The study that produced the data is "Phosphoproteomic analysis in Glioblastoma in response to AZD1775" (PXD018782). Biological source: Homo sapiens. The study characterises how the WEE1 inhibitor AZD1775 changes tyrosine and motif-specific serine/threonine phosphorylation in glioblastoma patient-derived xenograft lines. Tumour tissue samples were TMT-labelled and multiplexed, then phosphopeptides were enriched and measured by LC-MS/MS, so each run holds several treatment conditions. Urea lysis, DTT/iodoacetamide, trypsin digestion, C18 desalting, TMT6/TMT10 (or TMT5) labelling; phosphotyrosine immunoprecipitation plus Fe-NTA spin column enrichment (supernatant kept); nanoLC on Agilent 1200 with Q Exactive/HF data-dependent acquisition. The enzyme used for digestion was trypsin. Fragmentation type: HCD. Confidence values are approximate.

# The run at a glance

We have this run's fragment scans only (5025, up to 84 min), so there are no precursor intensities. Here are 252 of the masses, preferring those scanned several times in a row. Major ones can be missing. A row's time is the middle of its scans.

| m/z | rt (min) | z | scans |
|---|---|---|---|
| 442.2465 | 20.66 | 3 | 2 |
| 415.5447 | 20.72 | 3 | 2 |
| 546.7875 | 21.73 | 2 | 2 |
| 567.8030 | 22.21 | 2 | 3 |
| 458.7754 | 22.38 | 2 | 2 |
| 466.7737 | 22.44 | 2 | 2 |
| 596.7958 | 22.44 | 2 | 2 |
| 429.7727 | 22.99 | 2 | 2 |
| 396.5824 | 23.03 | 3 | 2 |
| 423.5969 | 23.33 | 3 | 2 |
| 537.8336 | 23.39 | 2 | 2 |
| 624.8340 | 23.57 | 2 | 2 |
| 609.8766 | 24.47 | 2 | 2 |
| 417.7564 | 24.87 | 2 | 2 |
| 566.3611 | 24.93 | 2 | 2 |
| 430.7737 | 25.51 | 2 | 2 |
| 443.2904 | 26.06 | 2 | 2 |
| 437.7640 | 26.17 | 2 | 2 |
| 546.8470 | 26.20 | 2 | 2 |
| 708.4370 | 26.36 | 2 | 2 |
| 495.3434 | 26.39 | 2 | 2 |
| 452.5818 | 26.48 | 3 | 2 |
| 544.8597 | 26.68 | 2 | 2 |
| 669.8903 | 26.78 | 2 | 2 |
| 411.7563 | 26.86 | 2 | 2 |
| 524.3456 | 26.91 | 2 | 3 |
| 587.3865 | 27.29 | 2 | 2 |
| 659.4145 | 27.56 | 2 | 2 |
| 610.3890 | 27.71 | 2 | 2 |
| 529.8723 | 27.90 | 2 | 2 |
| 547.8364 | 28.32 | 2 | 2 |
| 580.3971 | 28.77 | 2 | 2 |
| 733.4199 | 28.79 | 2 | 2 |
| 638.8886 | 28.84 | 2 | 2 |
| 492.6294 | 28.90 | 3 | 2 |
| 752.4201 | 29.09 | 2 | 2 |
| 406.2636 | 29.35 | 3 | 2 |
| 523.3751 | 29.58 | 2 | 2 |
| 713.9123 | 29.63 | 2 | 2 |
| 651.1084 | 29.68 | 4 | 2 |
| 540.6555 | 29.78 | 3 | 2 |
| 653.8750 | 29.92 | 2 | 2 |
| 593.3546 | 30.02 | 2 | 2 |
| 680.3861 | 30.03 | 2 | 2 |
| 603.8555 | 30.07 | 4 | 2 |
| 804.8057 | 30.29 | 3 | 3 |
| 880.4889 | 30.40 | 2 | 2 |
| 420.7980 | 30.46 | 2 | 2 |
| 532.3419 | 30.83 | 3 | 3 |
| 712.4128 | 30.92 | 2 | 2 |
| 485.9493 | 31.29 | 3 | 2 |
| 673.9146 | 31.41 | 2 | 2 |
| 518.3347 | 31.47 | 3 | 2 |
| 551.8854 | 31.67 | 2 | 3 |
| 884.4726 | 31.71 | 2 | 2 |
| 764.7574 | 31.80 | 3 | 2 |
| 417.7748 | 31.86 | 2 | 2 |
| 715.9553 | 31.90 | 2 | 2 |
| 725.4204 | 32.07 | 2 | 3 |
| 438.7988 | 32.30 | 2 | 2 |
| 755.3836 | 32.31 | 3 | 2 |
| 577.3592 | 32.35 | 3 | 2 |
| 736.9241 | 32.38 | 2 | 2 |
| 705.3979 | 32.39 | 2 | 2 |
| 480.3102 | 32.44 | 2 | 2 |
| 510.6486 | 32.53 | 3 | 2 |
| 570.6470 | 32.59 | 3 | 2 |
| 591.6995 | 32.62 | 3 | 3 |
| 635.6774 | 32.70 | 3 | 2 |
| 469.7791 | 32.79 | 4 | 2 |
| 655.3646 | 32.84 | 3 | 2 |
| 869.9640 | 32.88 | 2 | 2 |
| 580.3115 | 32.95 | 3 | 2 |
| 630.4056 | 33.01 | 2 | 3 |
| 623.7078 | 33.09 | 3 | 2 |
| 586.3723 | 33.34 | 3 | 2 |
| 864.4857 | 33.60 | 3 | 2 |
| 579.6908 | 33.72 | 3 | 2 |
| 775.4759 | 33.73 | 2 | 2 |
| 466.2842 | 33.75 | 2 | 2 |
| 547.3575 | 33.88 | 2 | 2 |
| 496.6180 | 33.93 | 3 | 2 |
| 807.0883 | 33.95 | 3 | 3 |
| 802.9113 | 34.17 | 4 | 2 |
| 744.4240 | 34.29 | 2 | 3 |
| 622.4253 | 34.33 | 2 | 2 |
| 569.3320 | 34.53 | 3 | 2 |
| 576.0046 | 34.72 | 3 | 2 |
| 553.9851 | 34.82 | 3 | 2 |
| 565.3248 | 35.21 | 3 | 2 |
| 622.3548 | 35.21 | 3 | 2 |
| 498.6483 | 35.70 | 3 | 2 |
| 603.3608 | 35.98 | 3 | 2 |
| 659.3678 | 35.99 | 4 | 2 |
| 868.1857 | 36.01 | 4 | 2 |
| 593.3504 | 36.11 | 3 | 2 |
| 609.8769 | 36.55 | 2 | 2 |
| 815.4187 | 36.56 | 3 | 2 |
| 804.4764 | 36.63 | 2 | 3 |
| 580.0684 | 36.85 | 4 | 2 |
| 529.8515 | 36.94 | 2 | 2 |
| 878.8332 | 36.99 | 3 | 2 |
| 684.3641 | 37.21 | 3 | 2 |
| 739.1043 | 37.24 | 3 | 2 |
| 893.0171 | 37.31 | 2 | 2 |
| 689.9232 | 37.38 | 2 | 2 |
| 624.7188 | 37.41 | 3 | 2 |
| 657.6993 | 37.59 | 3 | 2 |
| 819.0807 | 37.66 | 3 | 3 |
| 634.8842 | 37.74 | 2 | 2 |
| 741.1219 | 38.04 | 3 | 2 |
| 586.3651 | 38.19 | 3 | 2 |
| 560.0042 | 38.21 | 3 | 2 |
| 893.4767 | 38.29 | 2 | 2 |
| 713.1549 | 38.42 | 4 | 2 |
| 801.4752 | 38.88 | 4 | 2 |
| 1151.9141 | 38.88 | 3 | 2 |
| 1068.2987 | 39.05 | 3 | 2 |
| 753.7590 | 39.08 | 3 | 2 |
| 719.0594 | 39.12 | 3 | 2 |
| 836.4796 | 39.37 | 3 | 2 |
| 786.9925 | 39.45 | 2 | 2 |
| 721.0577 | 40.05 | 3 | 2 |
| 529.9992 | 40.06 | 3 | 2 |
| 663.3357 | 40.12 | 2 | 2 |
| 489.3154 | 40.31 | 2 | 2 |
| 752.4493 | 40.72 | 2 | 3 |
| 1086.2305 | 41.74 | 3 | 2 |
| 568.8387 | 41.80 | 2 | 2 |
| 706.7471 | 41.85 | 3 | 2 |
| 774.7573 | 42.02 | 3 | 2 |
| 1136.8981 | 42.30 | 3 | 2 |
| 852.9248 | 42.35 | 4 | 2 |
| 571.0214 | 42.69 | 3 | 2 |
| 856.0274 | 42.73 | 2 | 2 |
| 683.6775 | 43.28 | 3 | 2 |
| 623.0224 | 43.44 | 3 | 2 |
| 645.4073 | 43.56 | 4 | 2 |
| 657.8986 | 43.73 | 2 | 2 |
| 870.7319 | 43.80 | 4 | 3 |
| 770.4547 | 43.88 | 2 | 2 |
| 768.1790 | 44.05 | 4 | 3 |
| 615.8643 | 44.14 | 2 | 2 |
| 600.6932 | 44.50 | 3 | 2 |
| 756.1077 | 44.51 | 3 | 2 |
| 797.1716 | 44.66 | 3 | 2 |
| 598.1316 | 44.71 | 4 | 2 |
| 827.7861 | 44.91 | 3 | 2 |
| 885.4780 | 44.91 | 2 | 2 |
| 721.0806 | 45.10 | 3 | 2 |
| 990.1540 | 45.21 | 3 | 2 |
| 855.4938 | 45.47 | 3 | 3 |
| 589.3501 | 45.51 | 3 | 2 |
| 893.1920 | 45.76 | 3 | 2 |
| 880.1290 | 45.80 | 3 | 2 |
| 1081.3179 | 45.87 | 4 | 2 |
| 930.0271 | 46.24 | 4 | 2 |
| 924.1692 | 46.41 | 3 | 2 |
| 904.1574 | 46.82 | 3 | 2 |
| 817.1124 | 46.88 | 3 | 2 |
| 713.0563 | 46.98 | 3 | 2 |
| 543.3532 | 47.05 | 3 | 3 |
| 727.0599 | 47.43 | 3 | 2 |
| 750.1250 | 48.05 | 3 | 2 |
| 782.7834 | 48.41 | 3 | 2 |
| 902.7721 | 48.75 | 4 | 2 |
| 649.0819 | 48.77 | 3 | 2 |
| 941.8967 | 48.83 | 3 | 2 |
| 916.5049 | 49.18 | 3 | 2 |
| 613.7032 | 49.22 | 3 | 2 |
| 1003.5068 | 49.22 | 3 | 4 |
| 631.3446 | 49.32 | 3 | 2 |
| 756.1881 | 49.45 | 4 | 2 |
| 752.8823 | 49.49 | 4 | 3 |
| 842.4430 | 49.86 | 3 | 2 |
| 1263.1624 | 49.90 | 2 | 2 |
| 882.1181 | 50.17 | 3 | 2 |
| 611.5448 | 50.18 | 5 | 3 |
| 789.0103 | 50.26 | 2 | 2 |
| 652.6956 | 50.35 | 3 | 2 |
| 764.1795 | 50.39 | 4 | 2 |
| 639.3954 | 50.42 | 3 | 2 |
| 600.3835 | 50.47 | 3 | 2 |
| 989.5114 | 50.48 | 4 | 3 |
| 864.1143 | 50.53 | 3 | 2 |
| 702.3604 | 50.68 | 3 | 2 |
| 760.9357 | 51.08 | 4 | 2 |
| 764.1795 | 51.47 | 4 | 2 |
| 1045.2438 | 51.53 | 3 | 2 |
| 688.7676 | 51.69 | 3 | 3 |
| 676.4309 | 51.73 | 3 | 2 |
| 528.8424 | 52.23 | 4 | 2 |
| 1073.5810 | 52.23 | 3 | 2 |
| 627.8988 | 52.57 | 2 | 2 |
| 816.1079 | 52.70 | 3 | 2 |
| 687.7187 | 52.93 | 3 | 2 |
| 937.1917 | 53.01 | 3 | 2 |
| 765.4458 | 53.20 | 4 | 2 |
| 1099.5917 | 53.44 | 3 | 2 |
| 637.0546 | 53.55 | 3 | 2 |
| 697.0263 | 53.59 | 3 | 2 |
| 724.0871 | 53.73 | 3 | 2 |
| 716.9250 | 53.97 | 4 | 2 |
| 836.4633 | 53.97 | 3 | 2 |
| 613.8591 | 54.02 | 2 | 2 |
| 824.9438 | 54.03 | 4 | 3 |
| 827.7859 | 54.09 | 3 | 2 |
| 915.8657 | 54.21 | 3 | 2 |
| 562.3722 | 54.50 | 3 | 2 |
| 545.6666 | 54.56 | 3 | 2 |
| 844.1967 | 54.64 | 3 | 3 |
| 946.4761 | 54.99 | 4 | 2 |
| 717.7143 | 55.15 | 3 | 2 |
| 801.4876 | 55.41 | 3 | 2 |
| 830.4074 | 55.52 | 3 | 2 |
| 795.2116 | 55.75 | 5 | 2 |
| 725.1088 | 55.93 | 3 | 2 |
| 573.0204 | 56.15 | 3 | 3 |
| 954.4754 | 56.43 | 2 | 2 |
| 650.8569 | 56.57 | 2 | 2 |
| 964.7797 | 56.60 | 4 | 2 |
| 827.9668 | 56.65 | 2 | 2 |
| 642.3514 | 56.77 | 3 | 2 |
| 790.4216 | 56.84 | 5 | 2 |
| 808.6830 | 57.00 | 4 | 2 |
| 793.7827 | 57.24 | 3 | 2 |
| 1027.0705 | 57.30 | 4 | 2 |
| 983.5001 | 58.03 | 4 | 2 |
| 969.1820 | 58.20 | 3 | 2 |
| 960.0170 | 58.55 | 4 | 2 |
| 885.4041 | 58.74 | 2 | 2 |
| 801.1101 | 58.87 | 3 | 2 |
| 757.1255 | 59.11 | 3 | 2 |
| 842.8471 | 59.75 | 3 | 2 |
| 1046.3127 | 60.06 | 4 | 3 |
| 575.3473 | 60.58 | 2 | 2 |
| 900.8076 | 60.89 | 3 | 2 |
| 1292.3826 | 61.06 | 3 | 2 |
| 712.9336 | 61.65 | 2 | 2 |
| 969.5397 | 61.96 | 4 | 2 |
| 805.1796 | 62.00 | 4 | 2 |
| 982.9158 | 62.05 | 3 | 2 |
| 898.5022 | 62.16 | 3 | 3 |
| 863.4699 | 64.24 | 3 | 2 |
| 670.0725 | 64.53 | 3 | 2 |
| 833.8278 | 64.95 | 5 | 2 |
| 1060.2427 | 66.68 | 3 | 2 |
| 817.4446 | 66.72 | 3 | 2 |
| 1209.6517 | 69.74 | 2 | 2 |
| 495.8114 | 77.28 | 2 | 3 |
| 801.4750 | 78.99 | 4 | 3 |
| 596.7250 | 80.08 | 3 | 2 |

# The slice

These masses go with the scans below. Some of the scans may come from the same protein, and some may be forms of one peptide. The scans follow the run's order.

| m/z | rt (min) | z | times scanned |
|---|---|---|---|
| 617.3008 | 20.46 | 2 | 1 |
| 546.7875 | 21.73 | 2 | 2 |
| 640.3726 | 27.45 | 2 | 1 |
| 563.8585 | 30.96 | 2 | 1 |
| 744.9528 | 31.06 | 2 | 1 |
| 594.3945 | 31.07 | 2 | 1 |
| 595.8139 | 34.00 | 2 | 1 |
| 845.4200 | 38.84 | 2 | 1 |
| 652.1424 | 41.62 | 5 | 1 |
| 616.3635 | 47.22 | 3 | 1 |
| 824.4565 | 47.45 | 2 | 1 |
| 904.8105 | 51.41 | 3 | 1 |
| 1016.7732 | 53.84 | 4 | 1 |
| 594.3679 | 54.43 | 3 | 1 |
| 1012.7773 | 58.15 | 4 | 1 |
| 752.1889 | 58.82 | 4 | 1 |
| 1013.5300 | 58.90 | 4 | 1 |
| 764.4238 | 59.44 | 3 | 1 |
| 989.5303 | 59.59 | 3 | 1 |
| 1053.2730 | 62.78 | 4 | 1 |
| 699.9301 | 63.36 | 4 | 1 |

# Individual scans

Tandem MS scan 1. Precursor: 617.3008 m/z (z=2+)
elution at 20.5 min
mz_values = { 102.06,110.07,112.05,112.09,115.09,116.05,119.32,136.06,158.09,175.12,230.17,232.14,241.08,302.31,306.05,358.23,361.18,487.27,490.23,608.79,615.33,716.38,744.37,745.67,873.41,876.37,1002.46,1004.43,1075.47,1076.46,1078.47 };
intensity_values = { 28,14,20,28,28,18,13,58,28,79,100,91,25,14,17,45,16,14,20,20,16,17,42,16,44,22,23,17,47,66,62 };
Fragment matches: 175.12 = y1 | 232.14 = y2 | 361.18 = y3 | 490.23 = y4 | 876.37 = y7 | 358.23 = b1 | 487.27 = b2 | 615.33 = b3 | 744.37 = b4 | 873.41 = b5 | 1002.46 = b6 | 158.09 = y1-NH3 | 716.38 = a4 | 608.79 = parent-NH3^2+ | 102.06 = imm E | 112.09 = imm R-NH3 | 230.17 = intact tag
Interpretation: [+229.1629]-QEQEEEGR [confident, 99%]
From: Cytosolic acyl coenzyme A thioester hydrolase (ACOT7, O00154)

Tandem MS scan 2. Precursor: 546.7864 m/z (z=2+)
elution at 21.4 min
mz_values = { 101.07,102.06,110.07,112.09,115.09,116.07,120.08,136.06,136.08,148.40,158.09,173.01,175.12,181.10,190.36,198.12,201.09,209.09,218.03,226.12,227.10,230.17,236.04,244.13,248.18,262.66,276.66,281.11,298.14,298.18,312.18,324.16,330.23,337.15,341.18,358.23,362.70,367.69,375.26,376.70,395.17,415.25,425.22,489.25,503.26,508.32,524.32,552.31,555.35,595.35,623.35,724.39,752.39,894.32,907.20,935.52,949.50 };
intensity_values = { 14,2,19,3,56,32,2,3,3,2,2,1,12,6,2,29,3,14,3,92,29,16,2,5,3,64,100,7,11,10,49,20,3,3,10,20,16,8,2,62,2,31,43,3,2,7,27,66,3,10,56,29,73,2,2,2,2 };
Fragment matches: 116.07 = y1 | 244.13 = y2 | 341.18 = y3 | 358.23 = b1 | 415.25 = b2 | 552.31 = b3 | 623.35 = b4 | 312.18 = b4^2+ | 752.39 = b5 | 376.70 = b5^2+ | 425.22 = b6^2+ | 489.25 = b7^2+ | 226.12 = y2-H2O | 227.10 = y2-NH3 | 324.16 = y3-NH3 | 367.69 = b5-H2O^2+ | 330.23 = a1 | 524.32 = a3 | 595.35 = a4 | 724.39 = a5 | 201.09 = internal-AE | 298.14 = internal-AEP | 395.17 = internal-GHAE | 101.07 = imm Q | 102.06 = imm E | 110.07 = imm H | 230.17 = intact tag
Interpretation: [+229.1629]-QGHAEPQP [confident, 99%]
From: Cytosolic acyl coenzyme A thioester hydrolase (ACOT7, O00154)

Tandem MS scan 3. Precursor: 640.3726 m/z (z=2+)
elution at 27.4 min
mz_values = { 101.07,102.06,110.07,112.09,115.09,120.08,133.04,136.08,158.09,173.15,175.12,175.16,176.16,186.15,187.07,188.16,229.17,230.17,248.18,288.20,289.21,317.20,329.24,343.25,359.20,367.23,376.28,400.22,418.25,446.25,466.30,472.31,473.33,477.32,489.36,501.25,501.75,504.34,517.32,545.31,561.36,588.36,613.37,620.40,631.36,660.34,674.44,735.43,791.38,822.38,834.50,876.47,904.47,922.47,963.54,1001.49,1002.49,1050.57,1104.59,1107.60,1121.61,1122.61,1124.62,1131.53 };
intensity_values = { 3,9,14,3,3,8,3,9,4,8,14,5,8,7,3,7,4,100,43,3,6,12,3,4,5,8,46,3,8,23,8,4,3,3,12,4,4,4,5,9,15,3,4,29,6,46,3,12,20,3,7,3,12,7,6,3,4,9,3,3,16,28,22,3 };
Fragment matches: 376.28 = y1 | 489.36 = y2 | 620.40 = y3 | 735.43 = y4 | 834.50 = y5 | 963.54 = y6 | 317.20 = b1 | 446.25 = b2 | 545.31 = b3 | 660.34 = b4 | 791.38 = b5 | 904.47 = b6 | 289.21 = a1 | 418.25 = a2 | 517.32 = a3 | 876.47 = a6 | 631.36 = parent-H2O^2+ | 102.06 = imm E | 230.17 = intact tag
Interpretation: [+229.1629]-SEVDMLK[+229.1629] [confident, 99%]
From: Annexin A2 (ANXA2, P07355) (or a close relative)

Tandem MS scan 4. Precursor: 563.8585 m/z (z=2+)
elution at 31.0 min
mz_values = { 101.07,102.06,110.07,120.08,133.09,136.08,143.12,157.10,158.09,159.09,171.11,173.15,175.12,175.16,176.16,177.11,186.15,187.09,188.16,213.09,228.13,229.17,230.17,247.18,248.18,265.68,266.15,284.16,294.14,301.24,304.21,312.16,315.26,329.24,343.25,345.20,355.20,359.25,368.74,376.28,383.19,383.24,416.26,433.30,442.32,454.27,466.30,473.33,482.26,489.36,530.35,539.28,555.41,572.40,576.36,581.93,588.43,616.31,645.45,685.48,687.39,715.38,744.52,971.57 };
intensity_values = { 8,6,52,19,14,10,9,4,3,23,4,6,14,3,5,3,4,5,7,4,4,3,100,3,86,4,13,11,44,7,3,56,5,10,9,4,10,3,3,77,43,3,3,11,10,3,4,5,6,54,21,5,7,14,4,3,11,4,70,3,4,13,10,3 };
Fragment matches: no ion series assigned
Interpretation: unassigned

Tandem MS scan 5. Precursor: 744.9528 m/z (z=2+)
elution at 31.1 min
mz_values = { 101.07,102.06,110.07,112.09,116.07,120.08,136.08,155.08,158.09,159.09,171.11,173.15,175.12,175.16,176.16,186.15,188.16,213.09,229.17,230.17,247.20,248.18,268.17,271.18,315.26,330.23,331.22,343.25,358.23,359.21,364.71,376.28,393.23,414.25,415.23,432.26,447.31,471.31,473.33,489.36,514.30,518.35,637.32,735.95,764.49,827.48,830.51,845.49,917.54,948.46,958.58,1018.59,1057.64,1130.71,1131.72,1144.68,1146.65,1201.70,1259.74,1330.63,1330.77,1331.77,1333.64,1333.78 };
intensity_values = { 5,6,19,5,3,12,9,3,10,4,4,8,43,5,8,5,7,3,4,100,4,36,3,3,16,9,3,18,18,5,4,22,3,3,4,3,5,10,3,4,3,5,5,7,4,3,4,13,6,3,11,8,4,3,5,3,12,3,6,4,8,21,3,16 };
Fragment matches: 175.12 = y1 | 432.26 = y4 | 830.51 = y8 | 917.54 = y9 | 1018.59 = y10 | 1146.65 = y11 | 343.25 = b1 | 471.31 = b2 | 845.49 = b6 | 958.58 = b7 | 1057.64 = b8 | 1144.68 = b9 | 1201.70 = b10 | 158.09 = y1-NH3 | 271.18 = y2-NH3 | 414.25 = y4-H2O | 415.23 = y4-NH3 | 514.30 = y5-NH3 | 827.48 = b6-H2O | 315.26 = a1 | 735.95 = parent-H2O^2+ | 101.07 = imm Q | 112.09 = imm R-NH3 | 230.17 = intact tag
Interpretation: [+229.1629]-LQTSSVLVSGLR [confident, 99%]
From: Ubiquitin-like modifier-activating enzyme 1 (UBA1, P22314)

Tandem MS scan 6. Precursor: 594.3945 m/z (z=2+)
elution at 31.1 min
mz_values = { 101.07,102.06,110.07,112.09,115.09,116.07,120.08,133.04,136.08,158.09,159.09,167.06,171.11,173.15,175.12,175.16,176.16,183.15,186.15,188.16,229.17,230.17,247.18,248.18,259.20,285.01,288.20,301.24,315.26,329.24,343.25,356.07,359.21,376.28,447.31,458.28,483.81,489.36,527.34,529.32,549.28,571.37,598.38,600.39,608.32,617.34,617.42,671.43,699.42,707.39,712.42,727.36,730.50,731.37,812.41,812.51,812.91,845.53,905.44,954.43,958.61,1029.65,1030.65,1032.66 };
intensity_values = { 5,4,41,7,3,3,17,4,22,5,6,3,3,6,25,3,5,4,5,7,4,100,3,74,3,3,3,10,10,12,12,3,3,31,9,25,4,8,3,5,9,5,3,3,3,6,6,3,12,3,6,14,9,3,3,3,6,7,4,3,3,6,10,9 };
Fragment matches: 376.28 = y1 | 489.36 = y2 | 617.42 = y4 | 730.50 = y5 | 458.28 = b2 | 571.37 = b3 | 699.42 = b5 | 812.51 = b6 | 600.39 = y4-NH3 | 671.43 = a5 | 230.17 = intact tag
Interpretation: [+229.1629]-DLLGALK[+229.1629] [doubtful, 25%] or [+229.1629]-DILGALK[+229.1629] [doubtful, 25%] or [+229.1629]-LDLGALK[+229.1629] [doubtful, 15%] or [+229.1629]-LLDGALK[+229.1629] [doubtful, 10%] or none of these [doubtful, 25%]
From: Protein fem-1 homolog C (FEM1C, Q96JP0) (or a close relative), if the peptide is right

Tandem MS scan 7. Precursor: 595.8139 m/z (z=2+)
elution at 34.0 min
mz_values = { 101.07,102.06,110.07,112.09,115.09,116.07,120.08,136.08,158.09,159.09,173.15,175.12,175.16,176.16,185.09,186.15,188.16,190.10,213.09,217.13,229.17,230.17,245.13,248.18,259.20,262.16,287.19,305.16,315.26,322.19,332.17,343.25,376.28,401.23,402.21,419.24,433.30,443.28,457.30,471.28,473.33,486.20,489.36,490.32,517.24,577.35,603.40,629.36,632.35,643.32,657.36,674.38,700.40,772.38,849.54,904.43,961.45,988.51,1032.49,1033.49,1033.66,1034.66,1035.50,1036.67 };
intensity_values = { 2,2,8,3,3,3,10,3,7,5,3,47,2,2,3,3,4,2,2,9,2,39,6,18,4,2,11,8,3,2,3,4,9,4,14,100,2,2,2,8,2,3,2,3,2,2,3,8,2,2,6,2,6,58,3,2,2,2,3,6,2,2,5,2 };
Fragment matches: 175.12 = y1 | 322.19 = y2 | 419.24 = y3 | 904.43 = y7 | 287.19 = b1 | 471.28 = b3 | 657.36 = b4 | 772.38 = b5 | 158.09 = y1-NH3 | 305.16 = y2-NH3 | 401.23 = y3-H2O | 402.21 = y3-NH3 | 517.24 = y4-NH3 | 259.20 = a1 | 443.28 = a3 | 629.36 = a4 | 185.09 = internal-PS | 213.09 = internal-DP | 217.13 = internal-PF-CO | 245.13 = internal-PF | 486.20 = internal-PSWD | 112.09 = imm R-NH3 | 120.08 = imm F | 159.09 = imm W | 230.17 = intact tag
Interpretation: [+229.1629]-GPSWDPFR [confident, 99%]
From: Heat shock protein beta-1 (HSPB1, P04792)

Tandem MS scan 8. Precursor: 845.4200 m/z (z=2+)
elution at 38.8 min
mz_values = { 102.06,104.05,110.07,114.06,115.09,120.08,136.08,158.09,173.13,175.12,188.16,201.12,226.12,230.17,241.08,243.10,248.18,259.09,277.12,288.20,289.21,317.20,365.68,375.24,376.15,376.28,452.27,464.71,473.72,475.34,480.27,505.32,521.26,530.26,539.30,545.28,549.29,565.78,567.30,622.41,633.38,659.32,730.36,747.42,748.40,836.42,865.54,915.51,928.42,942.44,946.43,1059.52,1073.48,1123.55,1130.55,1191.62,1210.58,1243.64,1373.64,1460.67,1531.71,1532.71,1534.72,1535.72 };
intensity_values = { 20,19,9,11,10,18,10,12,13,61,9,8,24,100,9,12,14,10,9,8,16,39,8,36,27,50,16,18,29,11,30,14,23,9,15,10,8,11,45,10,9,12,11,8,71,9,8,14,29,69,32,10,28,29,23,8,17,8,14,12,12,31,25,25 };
Fragment matches: 175.12 = y1 | 288.20 = y2 | 375.24 = y3 | 748.40 = y6 | 1123.55 = y9 | 1210.58 = y10 | 1373.64 = y11 | 317.20 = b1 | 480.27 = b2 | 567.30 = b3 | 942.44 = b6 | 1073.48 = b7 | 158.09 = y1-NH3 | 549.29 = b3-H2O | 289.21 = a1 | 452.27 = a2 | 539.30 = a3 | 836.42 = parent-H2O^2+ | 173.13 = internal-SI-CO | 201.12 = internal-SI | 376.15 = internal-PYD | 102.06 = imm E | 104.05 = imm M | 136.08 = imm Y | 230.17 = intact tag
Interpretation: [+229.1629]-SYSPYDMLESIR [confident, 99%]
From: Annexin A2 (ANXA2, P07355) (or a close relative)

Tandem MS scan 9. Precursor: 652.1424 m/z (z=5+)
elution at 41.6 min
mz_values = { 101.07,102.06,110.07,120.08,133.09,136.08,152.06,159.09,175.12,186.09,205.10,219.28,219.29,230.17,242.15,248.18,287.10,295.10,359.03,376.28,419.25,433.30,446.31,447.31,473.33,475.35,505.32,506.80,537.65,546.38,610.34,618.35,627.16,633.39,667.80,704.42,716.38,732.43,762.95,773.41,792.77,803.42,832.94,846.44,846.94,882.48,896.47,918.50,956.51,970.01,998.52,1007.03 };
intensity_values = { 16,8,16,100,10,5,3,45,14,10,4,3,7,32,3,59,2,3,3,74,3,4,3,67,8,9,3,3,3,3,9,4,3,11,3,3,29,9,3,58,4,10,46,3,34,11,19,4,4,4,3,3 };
Fragment matches: 376.28 = y1 | 447.31 = y2 | 633.39 = y3 | 918.50 = y6 | 618.35 = b4 | 803.42 = b6 | 610.34 = b9^2+ | 716.38 = b11^2+ | 773.41 = b12^2+ | 846.94 = b13^2+ | 896.47 = b14^2+ | 970.01 = b15^2+ | 998.52 = b16^2+ | 186.09 = internal-GQ | 205.10 = internal-FG | 242.15 = internal-QI | 101.07 = imm Q | 120.08 = imm F | 159.09 = imm W | 230.17 = intact tag
Interpretation: [+229.1629]-SGPFGQIFRPDNFVFGQSGAGNNWAK[+229.1629] [confident, 99%]
From: Tubulin beta-4B chain (TUBB4B, P68371) (or a close relative)

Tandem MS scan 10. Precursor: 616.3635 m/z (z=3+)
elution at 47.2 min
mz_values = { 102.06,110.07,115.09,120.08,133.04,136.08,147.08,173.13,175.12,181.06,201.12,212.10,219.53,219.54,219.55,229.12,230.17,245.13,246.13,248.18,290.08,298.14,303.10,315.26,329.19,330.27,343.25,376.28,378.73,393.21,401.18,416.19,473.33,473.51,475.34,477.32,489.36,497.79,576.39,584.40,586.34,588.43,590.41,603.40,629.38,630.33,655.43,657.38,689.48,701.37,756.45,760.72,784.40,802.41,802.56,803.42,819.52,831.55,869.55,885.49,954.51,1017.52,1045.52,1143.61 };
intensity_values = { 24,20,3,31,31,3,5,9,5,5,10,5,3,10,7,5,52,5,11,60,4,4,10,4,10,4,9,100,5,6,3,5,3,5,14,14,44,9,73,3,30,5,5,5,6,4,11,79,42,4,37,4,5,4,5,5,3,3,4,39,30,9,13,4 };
Fragment matches: 376.28 = y1 | 489.36 = y2 | 576.39 = y3 | 689.48 = y4 | 802.56 = y5 | 343.25 = b1 | 586.34 = b3 | 657.38 = b4 | 756.45 = b5 | 885.49 = b6 | 1045.52 = b7 | 315.26 = a1 | 629.38 = a4 | 1017.52 = a7 | 173.13 = internal-LS-CO | 201.12 = internal-LS | 229.12 = internal-VE | 290.08 = internal-EC[+57.0215] | 102.06 = imm E | 133.04 = imm C(cam) | 230.17 = intact tag
Interpretation: [+229.1629]-INEAVEC[+57.0215]LLSLK[+229.1629] [confident, 99%]
From: Bifunctional glutamate/proline--tRNA ligase (EPRS1, P07814)

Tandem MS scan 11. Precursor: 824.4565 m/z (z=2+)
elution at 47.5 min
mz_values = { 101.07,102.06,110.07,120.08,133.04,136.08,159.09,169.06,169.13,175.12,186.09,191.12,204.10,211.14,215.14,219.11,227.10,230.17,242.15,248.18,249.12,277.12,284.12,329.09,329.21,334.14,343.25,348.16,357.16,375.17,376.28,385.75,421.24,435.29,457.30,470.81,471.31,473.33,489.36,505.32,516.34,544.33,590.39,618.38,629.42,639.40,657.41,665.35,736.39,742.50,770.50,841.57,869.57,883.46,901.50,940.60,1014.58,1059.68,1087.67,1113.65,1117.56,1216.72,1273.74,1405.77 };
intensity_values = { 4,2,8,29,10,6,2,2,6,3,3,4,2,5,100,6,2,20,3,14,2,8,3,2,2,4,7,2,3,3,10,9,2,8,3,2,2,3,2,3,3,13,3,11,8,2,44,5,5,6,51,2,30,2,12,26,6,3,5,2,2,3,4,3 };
Fragment matches: 215.14 = y2 | 375.17 = y3 | 343.25 = b1 | 457.30 = b3 | 544.33 = b4 | 657.41 = b5 | 770.50 = b6 | 869.57 = b7 | 940.60 = b8 | 1087.67 = b9 | 1216.72 = b10 | 1273.74 = b11 | 357.16 = y3-H2O | 639.40 = b5-H2O | 516.34 = a4 | 629.42 = a5 | 742.50 = a6 | 841.57 = a7 | 1059.68 = a9 | 191.12 = internal-AF-CO | 219.11 = internal-AF | 249.12 = internal-FE-CO | 277.12 = internal-FE | 334.14 = internal-FEG | 348.16 = internal-AFE | 102.06 = imm E | 120.08 = imm F | 133.04 = imm C(cam) | 230.17 = intact tag
Interpretation: [+229.1629]-LGGSLIVAFEGC[+57.0215]PV [confident, 99%]
From: Destrin (DSTN, P60981)

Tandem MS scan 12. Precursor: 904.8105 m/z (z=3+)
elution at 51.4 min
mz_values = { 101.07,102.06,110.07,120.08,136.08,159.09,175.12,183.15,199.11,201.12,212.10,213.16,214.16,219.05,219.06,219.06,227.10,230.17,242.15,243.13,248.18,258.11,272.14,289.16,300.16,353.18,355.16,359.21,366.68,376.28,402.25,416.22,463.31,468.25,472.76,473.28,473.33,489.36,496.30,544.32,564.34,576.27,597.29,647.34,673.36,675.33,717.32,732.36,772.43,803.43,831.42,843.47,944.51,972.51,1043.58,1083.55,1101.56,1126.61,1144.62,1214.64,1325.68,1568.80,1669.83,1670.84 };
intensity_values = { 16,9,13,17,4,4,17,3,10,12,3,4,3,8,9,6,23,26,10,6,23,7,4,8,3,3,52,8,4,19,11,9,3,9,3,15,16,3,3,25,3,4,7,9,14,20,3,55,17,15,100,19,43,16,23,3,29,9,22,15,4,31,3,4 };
Fragment matches: 175.12 = y1 | 289.16 = y2 | 402.25 = y3 | 473.28 = y4 | 544.32 = y5 | 673.36 = y6 | 772.43 = y7 | 843.47 = y8 | 972.51 = y9 | 1101.56 = y10 | 1214.64 = y11 | 1568.80 = y14 | 1669.83 = y15 | 359.21 = b1 | 576.27 = b3 | 675.33 = b4 | 732.36 = b5 | 831.42 = b6 | 944.51 = b7 | 1043.58 = b8 | 1144.62 = b9 | 272.14 = y2-NH3 | 1083.55 = y10-H2O | 1325.68 = y12-NH3 | 1126.61 = b9-H2O | 647.34 = a4 | 803.43 = a6 | 199.11 = internal-TP | 201.12 = internal-VT | 213.16 = internal-VI | 214.16 = internal-QI-CO | 227.10 = internal-PE | 242.15 = internal-QI | 243.13 = internal-IE | 258.11 = internal-EQ | 300.16 = internal-EAV | 355.16 = internal-PEQ | 468.25 = internal-PEQI | 597.29 = internal-PEQIE | 101.07 = imm Q | 102.06 = imm E | 230.17 = intact tag | 1670.84 = y15 M+1
Interpretation: [+229.1629]-EC[+57.0215]GVGVIVTPEQIEEAVEAAINR [confident, 99%]
From: Glutamine--tRNA ligase (QARS1, P47897)

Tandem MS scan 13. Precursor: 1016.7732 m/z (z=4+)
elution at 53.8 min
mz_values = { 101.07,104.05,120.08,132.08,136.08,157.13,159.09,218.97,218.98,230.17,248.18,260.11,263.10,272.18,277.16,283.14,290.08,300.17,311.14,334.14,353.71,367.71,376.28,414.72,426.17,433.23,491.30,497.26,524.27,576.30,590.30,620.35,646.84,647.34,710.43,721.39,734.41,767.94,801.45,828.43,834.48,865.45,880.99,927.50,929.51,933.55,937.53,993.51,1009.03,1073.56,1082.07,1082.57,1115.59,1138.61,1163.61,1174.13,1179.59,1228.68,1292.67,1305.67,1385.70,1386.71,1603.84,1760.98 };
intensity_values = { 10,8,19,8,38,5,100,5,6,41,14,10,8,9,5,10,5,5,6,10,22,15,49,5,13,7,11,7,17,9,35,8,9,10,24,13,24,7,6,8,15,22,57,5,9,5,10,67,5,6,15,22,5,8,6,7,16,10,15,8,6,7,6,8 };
Fragment matches: 376.28 = y1 | 491.30 = y2 | 620.35 = y3 | 721.39 = y4 | 834.48 = y5 | 933.55 = y6 | 710.43 = y8^2+ | 767.94 = y9^2+ | 1760.98 = y11 | 880.99 = y11^2+ | 937.53 = y12^2+ | 1082.07 = y14^2+ | 1138.61 = y15^2+ | 1174.13 = y16^2+ | 1386.71 = y19^2+ | 524.27 = b2 | 734.41 = b4 | 865.45 = b5 | 993.51 = b6 | 1179.59 = b7 | 1292.67 = b8 | 1009.03 = y13-NH3^2+ | 1073.56 = y14-NH3^2+ | 801.45 = b5-CH4SO | 929.51 = b6-CH4SO | 1115.59 = b7-CH4SO | 1228.68 = b8-CH4SO | 260.11 = internal-MQ | 263.10 = internal-FD | 272.18 = internal-WL-CO | 277.16 = internal-LY | 283.14 = internal-YF-CO | 290.08 = internal-EC[+57.0215] | 300.17 = internal-WL | 311.14 = internal-YF | 334.14 = internal-FDA | 426.17 = internal-YFD | 828.43 = internal-PEDK[+229.1629]E | 927.50 = internal-PEDK[+229.1629]EV | 101.07 = imm Q | 104.05 = imm M | 120.08 = imm F | 136.08 = imm Y | 159.09 = imm W | 230.17 = intact tag | 1082.57 = y14^2+ M+1
Interpretation: [+229.1629]-FM[+15.9949]PIMQWLYFDALEC[+57.0215]LPEDK[+229.1629]EVLTEDK[+229.1629] [confident, 99%]
From: Ubiquitin-like modifier-activating enzyme 1 (UBA1, P22314)

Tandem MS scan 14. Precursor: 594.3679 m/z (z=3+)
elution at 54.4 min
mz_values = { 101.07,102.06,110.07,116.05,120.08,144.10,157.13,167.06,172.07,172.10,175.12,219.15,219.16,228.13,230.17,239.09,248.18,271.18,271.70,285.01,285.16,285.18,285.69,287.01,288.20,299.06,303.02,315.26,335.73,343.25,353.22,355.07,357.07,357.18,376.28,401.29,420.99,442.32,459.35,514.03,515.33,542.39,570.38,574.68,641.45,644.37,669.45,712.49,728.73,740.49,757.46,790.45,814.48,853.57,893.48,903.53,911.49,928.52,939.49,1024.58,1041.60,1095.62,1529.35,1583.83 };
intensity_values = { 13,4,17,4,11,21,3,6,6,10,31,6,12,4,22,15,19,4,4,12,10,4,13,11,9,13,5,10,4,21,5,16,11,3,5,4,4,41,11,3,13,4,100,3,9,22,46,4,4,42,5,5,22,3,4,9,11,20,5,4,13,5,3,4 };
Fragment matches: 175.12 = y1 | 288.20 = y2 | 401.29 = y3 | 515.33 = y4 | 644.37 = y5 | 757.46 = y6 | 814.48 = y7 | 928.52 = y8 | 1041.60 = y9 | 343.25 = b1 | 442.32 = b2 | 570.38 = b3 | 669.45 = b4 | 740.49 = b5 | 853.57 = b6 | 271.18 = y2-NH3 | 911.49 = y8-NH3 | 1024.58 = y9-NH3 | 1095.62 = y10-NH3 | 315.26 = a1 | 542.39 = a3 | 641.45 = a4 | 712.49 = a5 | 172.07 = internal-NG | 228.13 = internal-VQ | 285.16 = internal-LNG | 357.18 = internal-LEN | 101.07 = imm Q | 102.06 = imm E | 230.17 = intact tag
Interpretation: [+229.1629]-IVQVALNGLENILR [confident, 99%]
From: Importin subunit alpha-7 (KPNA6, O60684) (or a close relative)

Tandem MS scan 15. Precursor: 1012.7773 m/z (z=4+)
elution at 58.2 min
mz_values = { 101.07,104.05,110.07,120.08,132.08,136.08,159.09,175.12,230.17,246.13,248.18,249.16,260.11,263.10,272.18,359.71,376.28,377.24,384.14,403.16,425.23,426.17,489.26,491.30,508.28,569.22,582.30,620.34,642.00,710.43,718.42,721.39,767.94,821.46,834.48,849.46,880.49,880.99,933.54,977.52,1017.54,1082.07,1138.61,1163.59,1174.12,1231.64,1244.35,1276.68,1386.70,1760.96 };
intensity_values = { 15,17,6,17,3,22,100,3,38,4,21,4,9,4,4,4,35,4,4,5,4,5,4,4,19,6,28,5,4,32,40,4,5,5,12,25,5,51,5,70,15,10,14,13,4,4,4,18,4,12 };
Relative to scan 13, this peptide measures about 15.98 Da lighter. Shared peaks include that scan's y8^2+, y9^2+, y11, y11^2+, y14^2+, y15^2+, y16^2+ and y19^2+. Moved by the same mass: that scan's b2 to 508.28, b4 to 718.42, b5 to 849.46, b6 to 977.52, b7 to 1163.59.
Fragment matches: 376.28 = y1 | 491.30 = y2 | 620.34 = y3 | 721.39 = y4 | 834.48 = y5 | 933.54 = y6 | 710.43 = y8^2+ | 767.94 = y9^2+ | 1760.96 = y11 | 880.99 = y11^2+ | 1017.54 = y13^2+ | 1082.07 = y14^2+ | 1138.61 = y15^2+ | 1174.12 = y16^2+ | 1231.64 = y17^2+ | 1386.70 = y19^2+ | 377.24 = b1 | 508.28 = b2 | 718.42 = b4 | 849.46 = b5 | 977.52 = b6 | 1163.59 = b7 | 1276.68 = b8 | 821.46 = a5 | 260.11 = internal-MQ | 263.10 = internal-FD | 403.16 = internal-LEC[+57.0215] | 426.17 = internal-YFD | 101.07 = imm Q | 104.05 = imm M | 120.08 = imm F | 136.08 = imm Y | 159.09 = imm W | 230.17 = intact tag
Interpretation: [+229.1629]-FMPIMQWLYFDALEC[+57.0215]LPEDK[+229.1629]EVLTEDK[+229.1629] [confident, 99%]
From: Ubiquitin-like modifier-activating enzyme 1 (UBA1, P22314)

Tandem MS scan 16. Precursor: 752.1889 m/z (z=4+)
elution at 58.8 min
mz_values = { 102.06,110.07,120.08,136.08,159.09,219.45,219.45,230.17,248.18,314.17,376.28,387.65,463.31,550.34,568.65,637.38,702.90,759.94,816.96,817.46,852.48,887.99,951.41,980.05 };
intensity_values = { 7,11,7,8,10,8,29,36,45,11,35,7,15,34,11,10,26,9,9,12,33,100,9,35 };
Fragment matches: 376.28 = y1 | 463.31 = y2 | 550.34 = y3 | 637.38 = b7^2+ | 702.90 = b8^2+ | 816.96 = b10^2+ | 852.48 = b11^2+ | 887.99 = b12^2+ | 980.05 = b14^2+ | 314.17 = internal-AEI | 102.06 = imm E | 120.08 = imm F | 230.17 = intact tag | 817.46 = b10^2+ M+1
Interpretation: [+229.1629]-VFPDK[+229.1629]EVMLDAALALAAEISSK[+229.1629] [fairly confident, 90%]
From: Delta(3,5)-Delta(2,4)-dienoyl-CoA isomerase, mitochondrial (ECH1, Q13011)

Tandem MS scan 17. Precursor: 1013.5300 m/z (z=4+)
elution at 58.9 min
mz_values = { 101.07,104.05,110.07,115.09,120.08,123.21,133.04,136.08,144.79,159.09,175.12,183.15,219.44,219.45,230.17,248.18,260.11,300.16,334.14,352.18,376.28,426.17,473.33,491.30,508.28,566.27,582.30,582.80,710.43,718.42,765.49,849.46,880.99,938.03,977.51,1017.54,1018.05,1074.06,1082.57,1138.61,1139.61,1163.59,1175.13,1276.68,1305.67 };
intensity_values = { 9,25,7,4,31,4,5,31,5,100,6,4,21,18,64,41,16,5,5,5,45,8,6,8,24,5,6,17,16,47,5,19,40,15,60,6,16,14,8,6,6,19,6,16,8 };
Fragment matches: 376.28 = y1 | 491.30 = y2 | 710.43 = y8^2+ | 880.99 = y11^2+ | 1017.54 = y13^2+ | 1138.61 = y15^2+ | 508.28 = b2 | 718.42 = b4 | 849.46 = b5 | 977.51 = b6 | 1163.59 = b7 | 1276.68 = b8 | 260.11 = internal-MQ | 300.16 = internal-DAL | 334.14 = internal-FDA | 426.17 = internal-YFD | 101.07 = imm Q | 104.05 = imm M | 120.08 = imm F | 133.04 = imm C(cam) | 136.08 = imm Y | 159.09 = imm W | 230.17 = intact tag | 1018.05 = y13^2+ M+1
Interpretation: [+229.1629]-FMPIMQWLYFDALEC[+57.0215]LPEDK[+229.1629]EVLTEDK[+229.1629] via the M+3 peak [fairly confident, 90%]
From: Ubiquitin-like modifier-activating enzyme 1 (UBA1, P22314)

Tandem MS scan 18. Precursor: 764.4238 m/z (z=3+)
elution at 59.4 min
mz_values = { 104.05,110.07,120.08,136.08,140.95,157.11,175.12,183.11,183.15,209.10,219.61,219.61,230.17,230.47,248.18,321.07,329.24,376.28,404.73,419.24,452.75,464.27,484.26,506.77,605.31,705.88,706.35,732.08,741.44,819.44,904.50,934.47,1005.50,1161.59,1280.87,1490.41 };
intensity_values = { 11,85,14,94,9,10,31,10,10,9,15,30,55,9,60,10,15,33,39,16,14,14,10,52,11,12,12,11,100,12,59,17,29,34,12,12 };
Fragment matches: 175.12 = y1 | 419.24 = y3 | 605.31 = y5 | 706.35 = y6 | 819.44 = y7 | 934.47 = y8 | 1005.50 = y9 | 1161.59 = y11 | 329.24 = b1 | 741.44 = b5 | 904.50 = b6 | 157.11 = y1-H2O | 104.05 = imm M | 136.08 = imm Y | 230.17 = intact tag
Interpretation: [+229.1629]-VTPVDYLLGVADLTGELMR [confident, 99%]
From: Translin-associated protein X (TSNAX, Q99598)

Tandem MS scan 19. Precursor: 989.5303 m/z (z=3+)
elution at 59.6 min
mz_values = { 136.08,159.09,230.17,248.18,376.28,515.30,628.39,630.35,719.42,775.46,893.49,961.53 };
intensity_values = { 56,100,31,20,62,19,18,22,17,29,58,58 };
Fragment matches: 376.28 = y1 | 719.42 = y5 | 893.49 = y7 | 515.30 = b3 | 628.39 = b4 | 775.46 = b5 | 961.53 = b6 | 159.09 = imm W | 230.17 = intact tag
Interpretation: [+229.1629]-DLGIFWLNAAETWVDISSNTAGK[+229.1629] [fairly confident, 90%]
From: Neutral alpha-glucosidase AB (GANAB, Q14697)

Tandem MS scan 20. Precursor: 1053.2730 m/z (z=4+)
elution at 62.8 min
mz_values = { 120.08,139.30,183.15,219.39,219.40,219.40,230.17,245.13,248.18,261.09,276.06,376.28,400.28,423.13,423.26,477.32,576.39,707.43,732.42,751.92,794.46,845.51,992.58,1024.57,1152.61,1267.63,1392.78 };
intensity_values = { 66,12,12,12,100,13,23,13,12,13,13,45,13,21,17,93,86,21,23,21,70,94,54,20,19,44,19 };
Fragment matches: 376.28 = y1 | 477.32 = y2 | 576.39 = y3 | 707.43 = y4 | 794.46 = y5 | 1024.57 = y7 | 1392.78 = y11 | 400.28 = b2 | 732.42 = b5 | 845.51 = b6 | 992.58 = b7 | 1152.61 = b8 | 1267.63 = b9 | 751.92 = y12-H2O^2+ | 245.13 = internal-MI | 261.09 = internal-EM | 276.06 = internal-C[+57.0215]D | 423.13 = internal-FC[+57.0215]D | 120.08 = imm F | 230.17 = intact tag
Interpretation: [+229.1629]-GLFGQLFC[+57.0215]DFGEEMILTDSNGEQPLSAMVSMVTK[+229.1629] [fairly confident, 90%]
From: Ubiquitin-like modifier-activating enzyme 1 (UBA1, P22314)

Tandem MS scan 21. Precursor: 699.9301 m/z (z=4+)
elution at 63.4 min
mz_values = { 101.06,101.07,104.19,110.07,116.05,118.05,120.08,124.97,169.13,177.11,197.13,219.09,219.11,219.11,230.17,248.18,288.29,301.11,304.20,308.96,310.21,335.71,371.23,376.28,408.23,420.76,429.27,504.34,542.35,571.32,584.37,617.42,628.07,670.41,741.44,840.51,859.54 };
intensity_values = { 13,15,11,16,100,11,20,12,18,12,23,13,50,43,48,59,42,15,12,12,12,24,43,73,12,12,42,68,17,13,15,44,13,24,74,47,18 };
Fragment matches: 376.28 = y1 | 504.34 = y2 | 617.42 = y3 | 859.54 = y5 | 429.27 = b2 | 542.35 = b3 | 670.41 = b4 | 741.44 = b5 | 840.51 = b6 | 169.13 = internal-PV-CO | 197.13 = internal-PV | 301.11 = internal-DAN | 310.21 = internal-PVL | 101.07 = imm Q | 120.08 = imm F | 230.17 = intact tag
Interpretation: [+229.1629]-AQIQAVIDANIFPVLIEILQK[+229.1629] via the M+2 peak [fairly confident, 85%] or none of these [doubtful, 15%]
From: Importin subunit alpha-7 (KPNA6, O60684) (or a close relative)

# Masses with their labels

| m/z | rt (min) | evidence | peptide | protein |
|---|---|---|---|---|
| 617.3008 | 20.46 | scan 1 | [+229.1629]-QEQEEEGR | ACOT7 |
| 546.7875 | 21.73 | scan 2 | [+229.1629]-QGHAEPQP | ACOT7 |
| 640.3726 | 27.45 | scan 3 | [+229.1629]-SEVDMLK[+229.1629] | ANXA2 (or a close relative) |
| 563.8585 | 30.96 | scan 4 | unassigned | - |
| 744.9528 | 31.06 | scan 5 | [+229.1629]-LQTSSVLVSGLR | UBA1 |
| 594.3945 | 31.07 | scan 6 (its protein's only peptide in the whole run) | [+229.1629]-DLLGALK[+229.1629] (only a guess) | FEM1C (or a close relative), if the peptide is right (rests on one peptide) |
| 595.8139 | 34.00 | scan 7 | [+229.1629]-GPSWDPFR | HSPB1 |
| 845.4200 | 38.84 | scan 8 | [+229.1629]-SYSPYDMLESIR | ANXA2 (or a close relative) |
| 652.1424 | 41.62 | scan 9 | [+229.1629]-SGPFGQIFRPDNFVFGQSGAGNNWAK[+229.1629] | TUBB4B (or a close relative) |
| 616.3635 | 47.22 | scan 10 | [+229.1629]-INEAVEC[+57.0215]LLSLK[+229.1629] | EPRS1 |
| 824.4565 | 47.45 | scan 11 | [+229.1629]-LGGSLIVAFEGC[+57.0215]PV | DSTN |
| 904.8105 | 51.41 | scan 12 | [+229.1629]-EC[+57.0215]GVGVIVTPEQIEEAVEAAINR | QARS1 |
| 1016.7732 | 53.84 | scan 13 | [+229.1629]-FM[+15.9949]PIMQWLYFDALEC[+57.0215]LPEDK[+229.1629]EVLTEDK[+229.1629] | UBA1 |
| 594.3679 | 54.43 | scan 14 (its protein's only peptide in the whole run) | [+229.1629]-IVQVALNGLENILR | KPNA6 (or a close relative) (rests on one peptide) |
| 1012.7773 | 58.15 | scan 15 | [+229.1629]-FMPIMQWLYFDALEC[+57.0215]LPEDK[+229.1629]EVLTEDK[+229.1629] | UBA1 |
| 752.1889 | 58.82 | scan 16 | [+229.1629]-VFPDK[+229.1629]EVMLDAALALAAEISSK[+229.1629] | ECH1 |
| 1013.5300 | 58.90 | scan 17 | [+229.1629]-FMPIMQWLYFDALEC[+57.0215]LPEDK[+229.1629]EVLTEDK[+229.1629] via the M+3 peak | UBA1 |
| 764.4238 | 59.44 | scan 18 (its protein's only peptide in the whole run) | [+229.1629]-VTPVDYLLGVADLTGELMR | TSNAX (rests on one peptide) |
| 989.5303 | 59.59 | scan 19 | [+229.1629]-DLGIFWLNAAETWVDISSNTAGK[+229.1629] | GANAB |
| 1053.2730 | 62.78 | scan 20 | [+229.1629]-GLFGQLFC[+57.0215]DFGEEMILTDSNGEQPLSAMVSMVTK[+229.1629] | UBA1 |
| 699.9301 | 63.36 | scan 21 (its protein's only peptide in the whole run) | [+229.1629]-AQIQAVIDANIFPVLIEILQK[+229.1629] via the M+2 peak | KPNA6 (or a close relative) (rests on one peptide) |

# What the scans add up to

- Scans 1 and 2: 2 peptides of Cytosolic acyl coenzyme A thioester hydrolase (ACOT7, O00154). These scans cover residues 184-191 and 373-380 of its 380 residues.
- Scans 3 and 8: 2 peptides of Annexin A2 (ANXA2, P07355). These scans cover residues 234-245 and 296-302 of its 339 residues. Each could also come from a close relative.
- Scans 5, 13, 15, 17 and 20: 3 peptides of Ubiquitin-like modifier-activating enzyme 1 (UBA1, P22314). These scans cover residues 70-81, 193-226 and 417-443 of its 1058 residues.
- Scans 14 and 21: 2 peptides of Importin subunit alpha-7 (KPNA6, O60684). These scans cover residues 369-389 and 437-450 of its 536 residues. Each could also come from a close relative.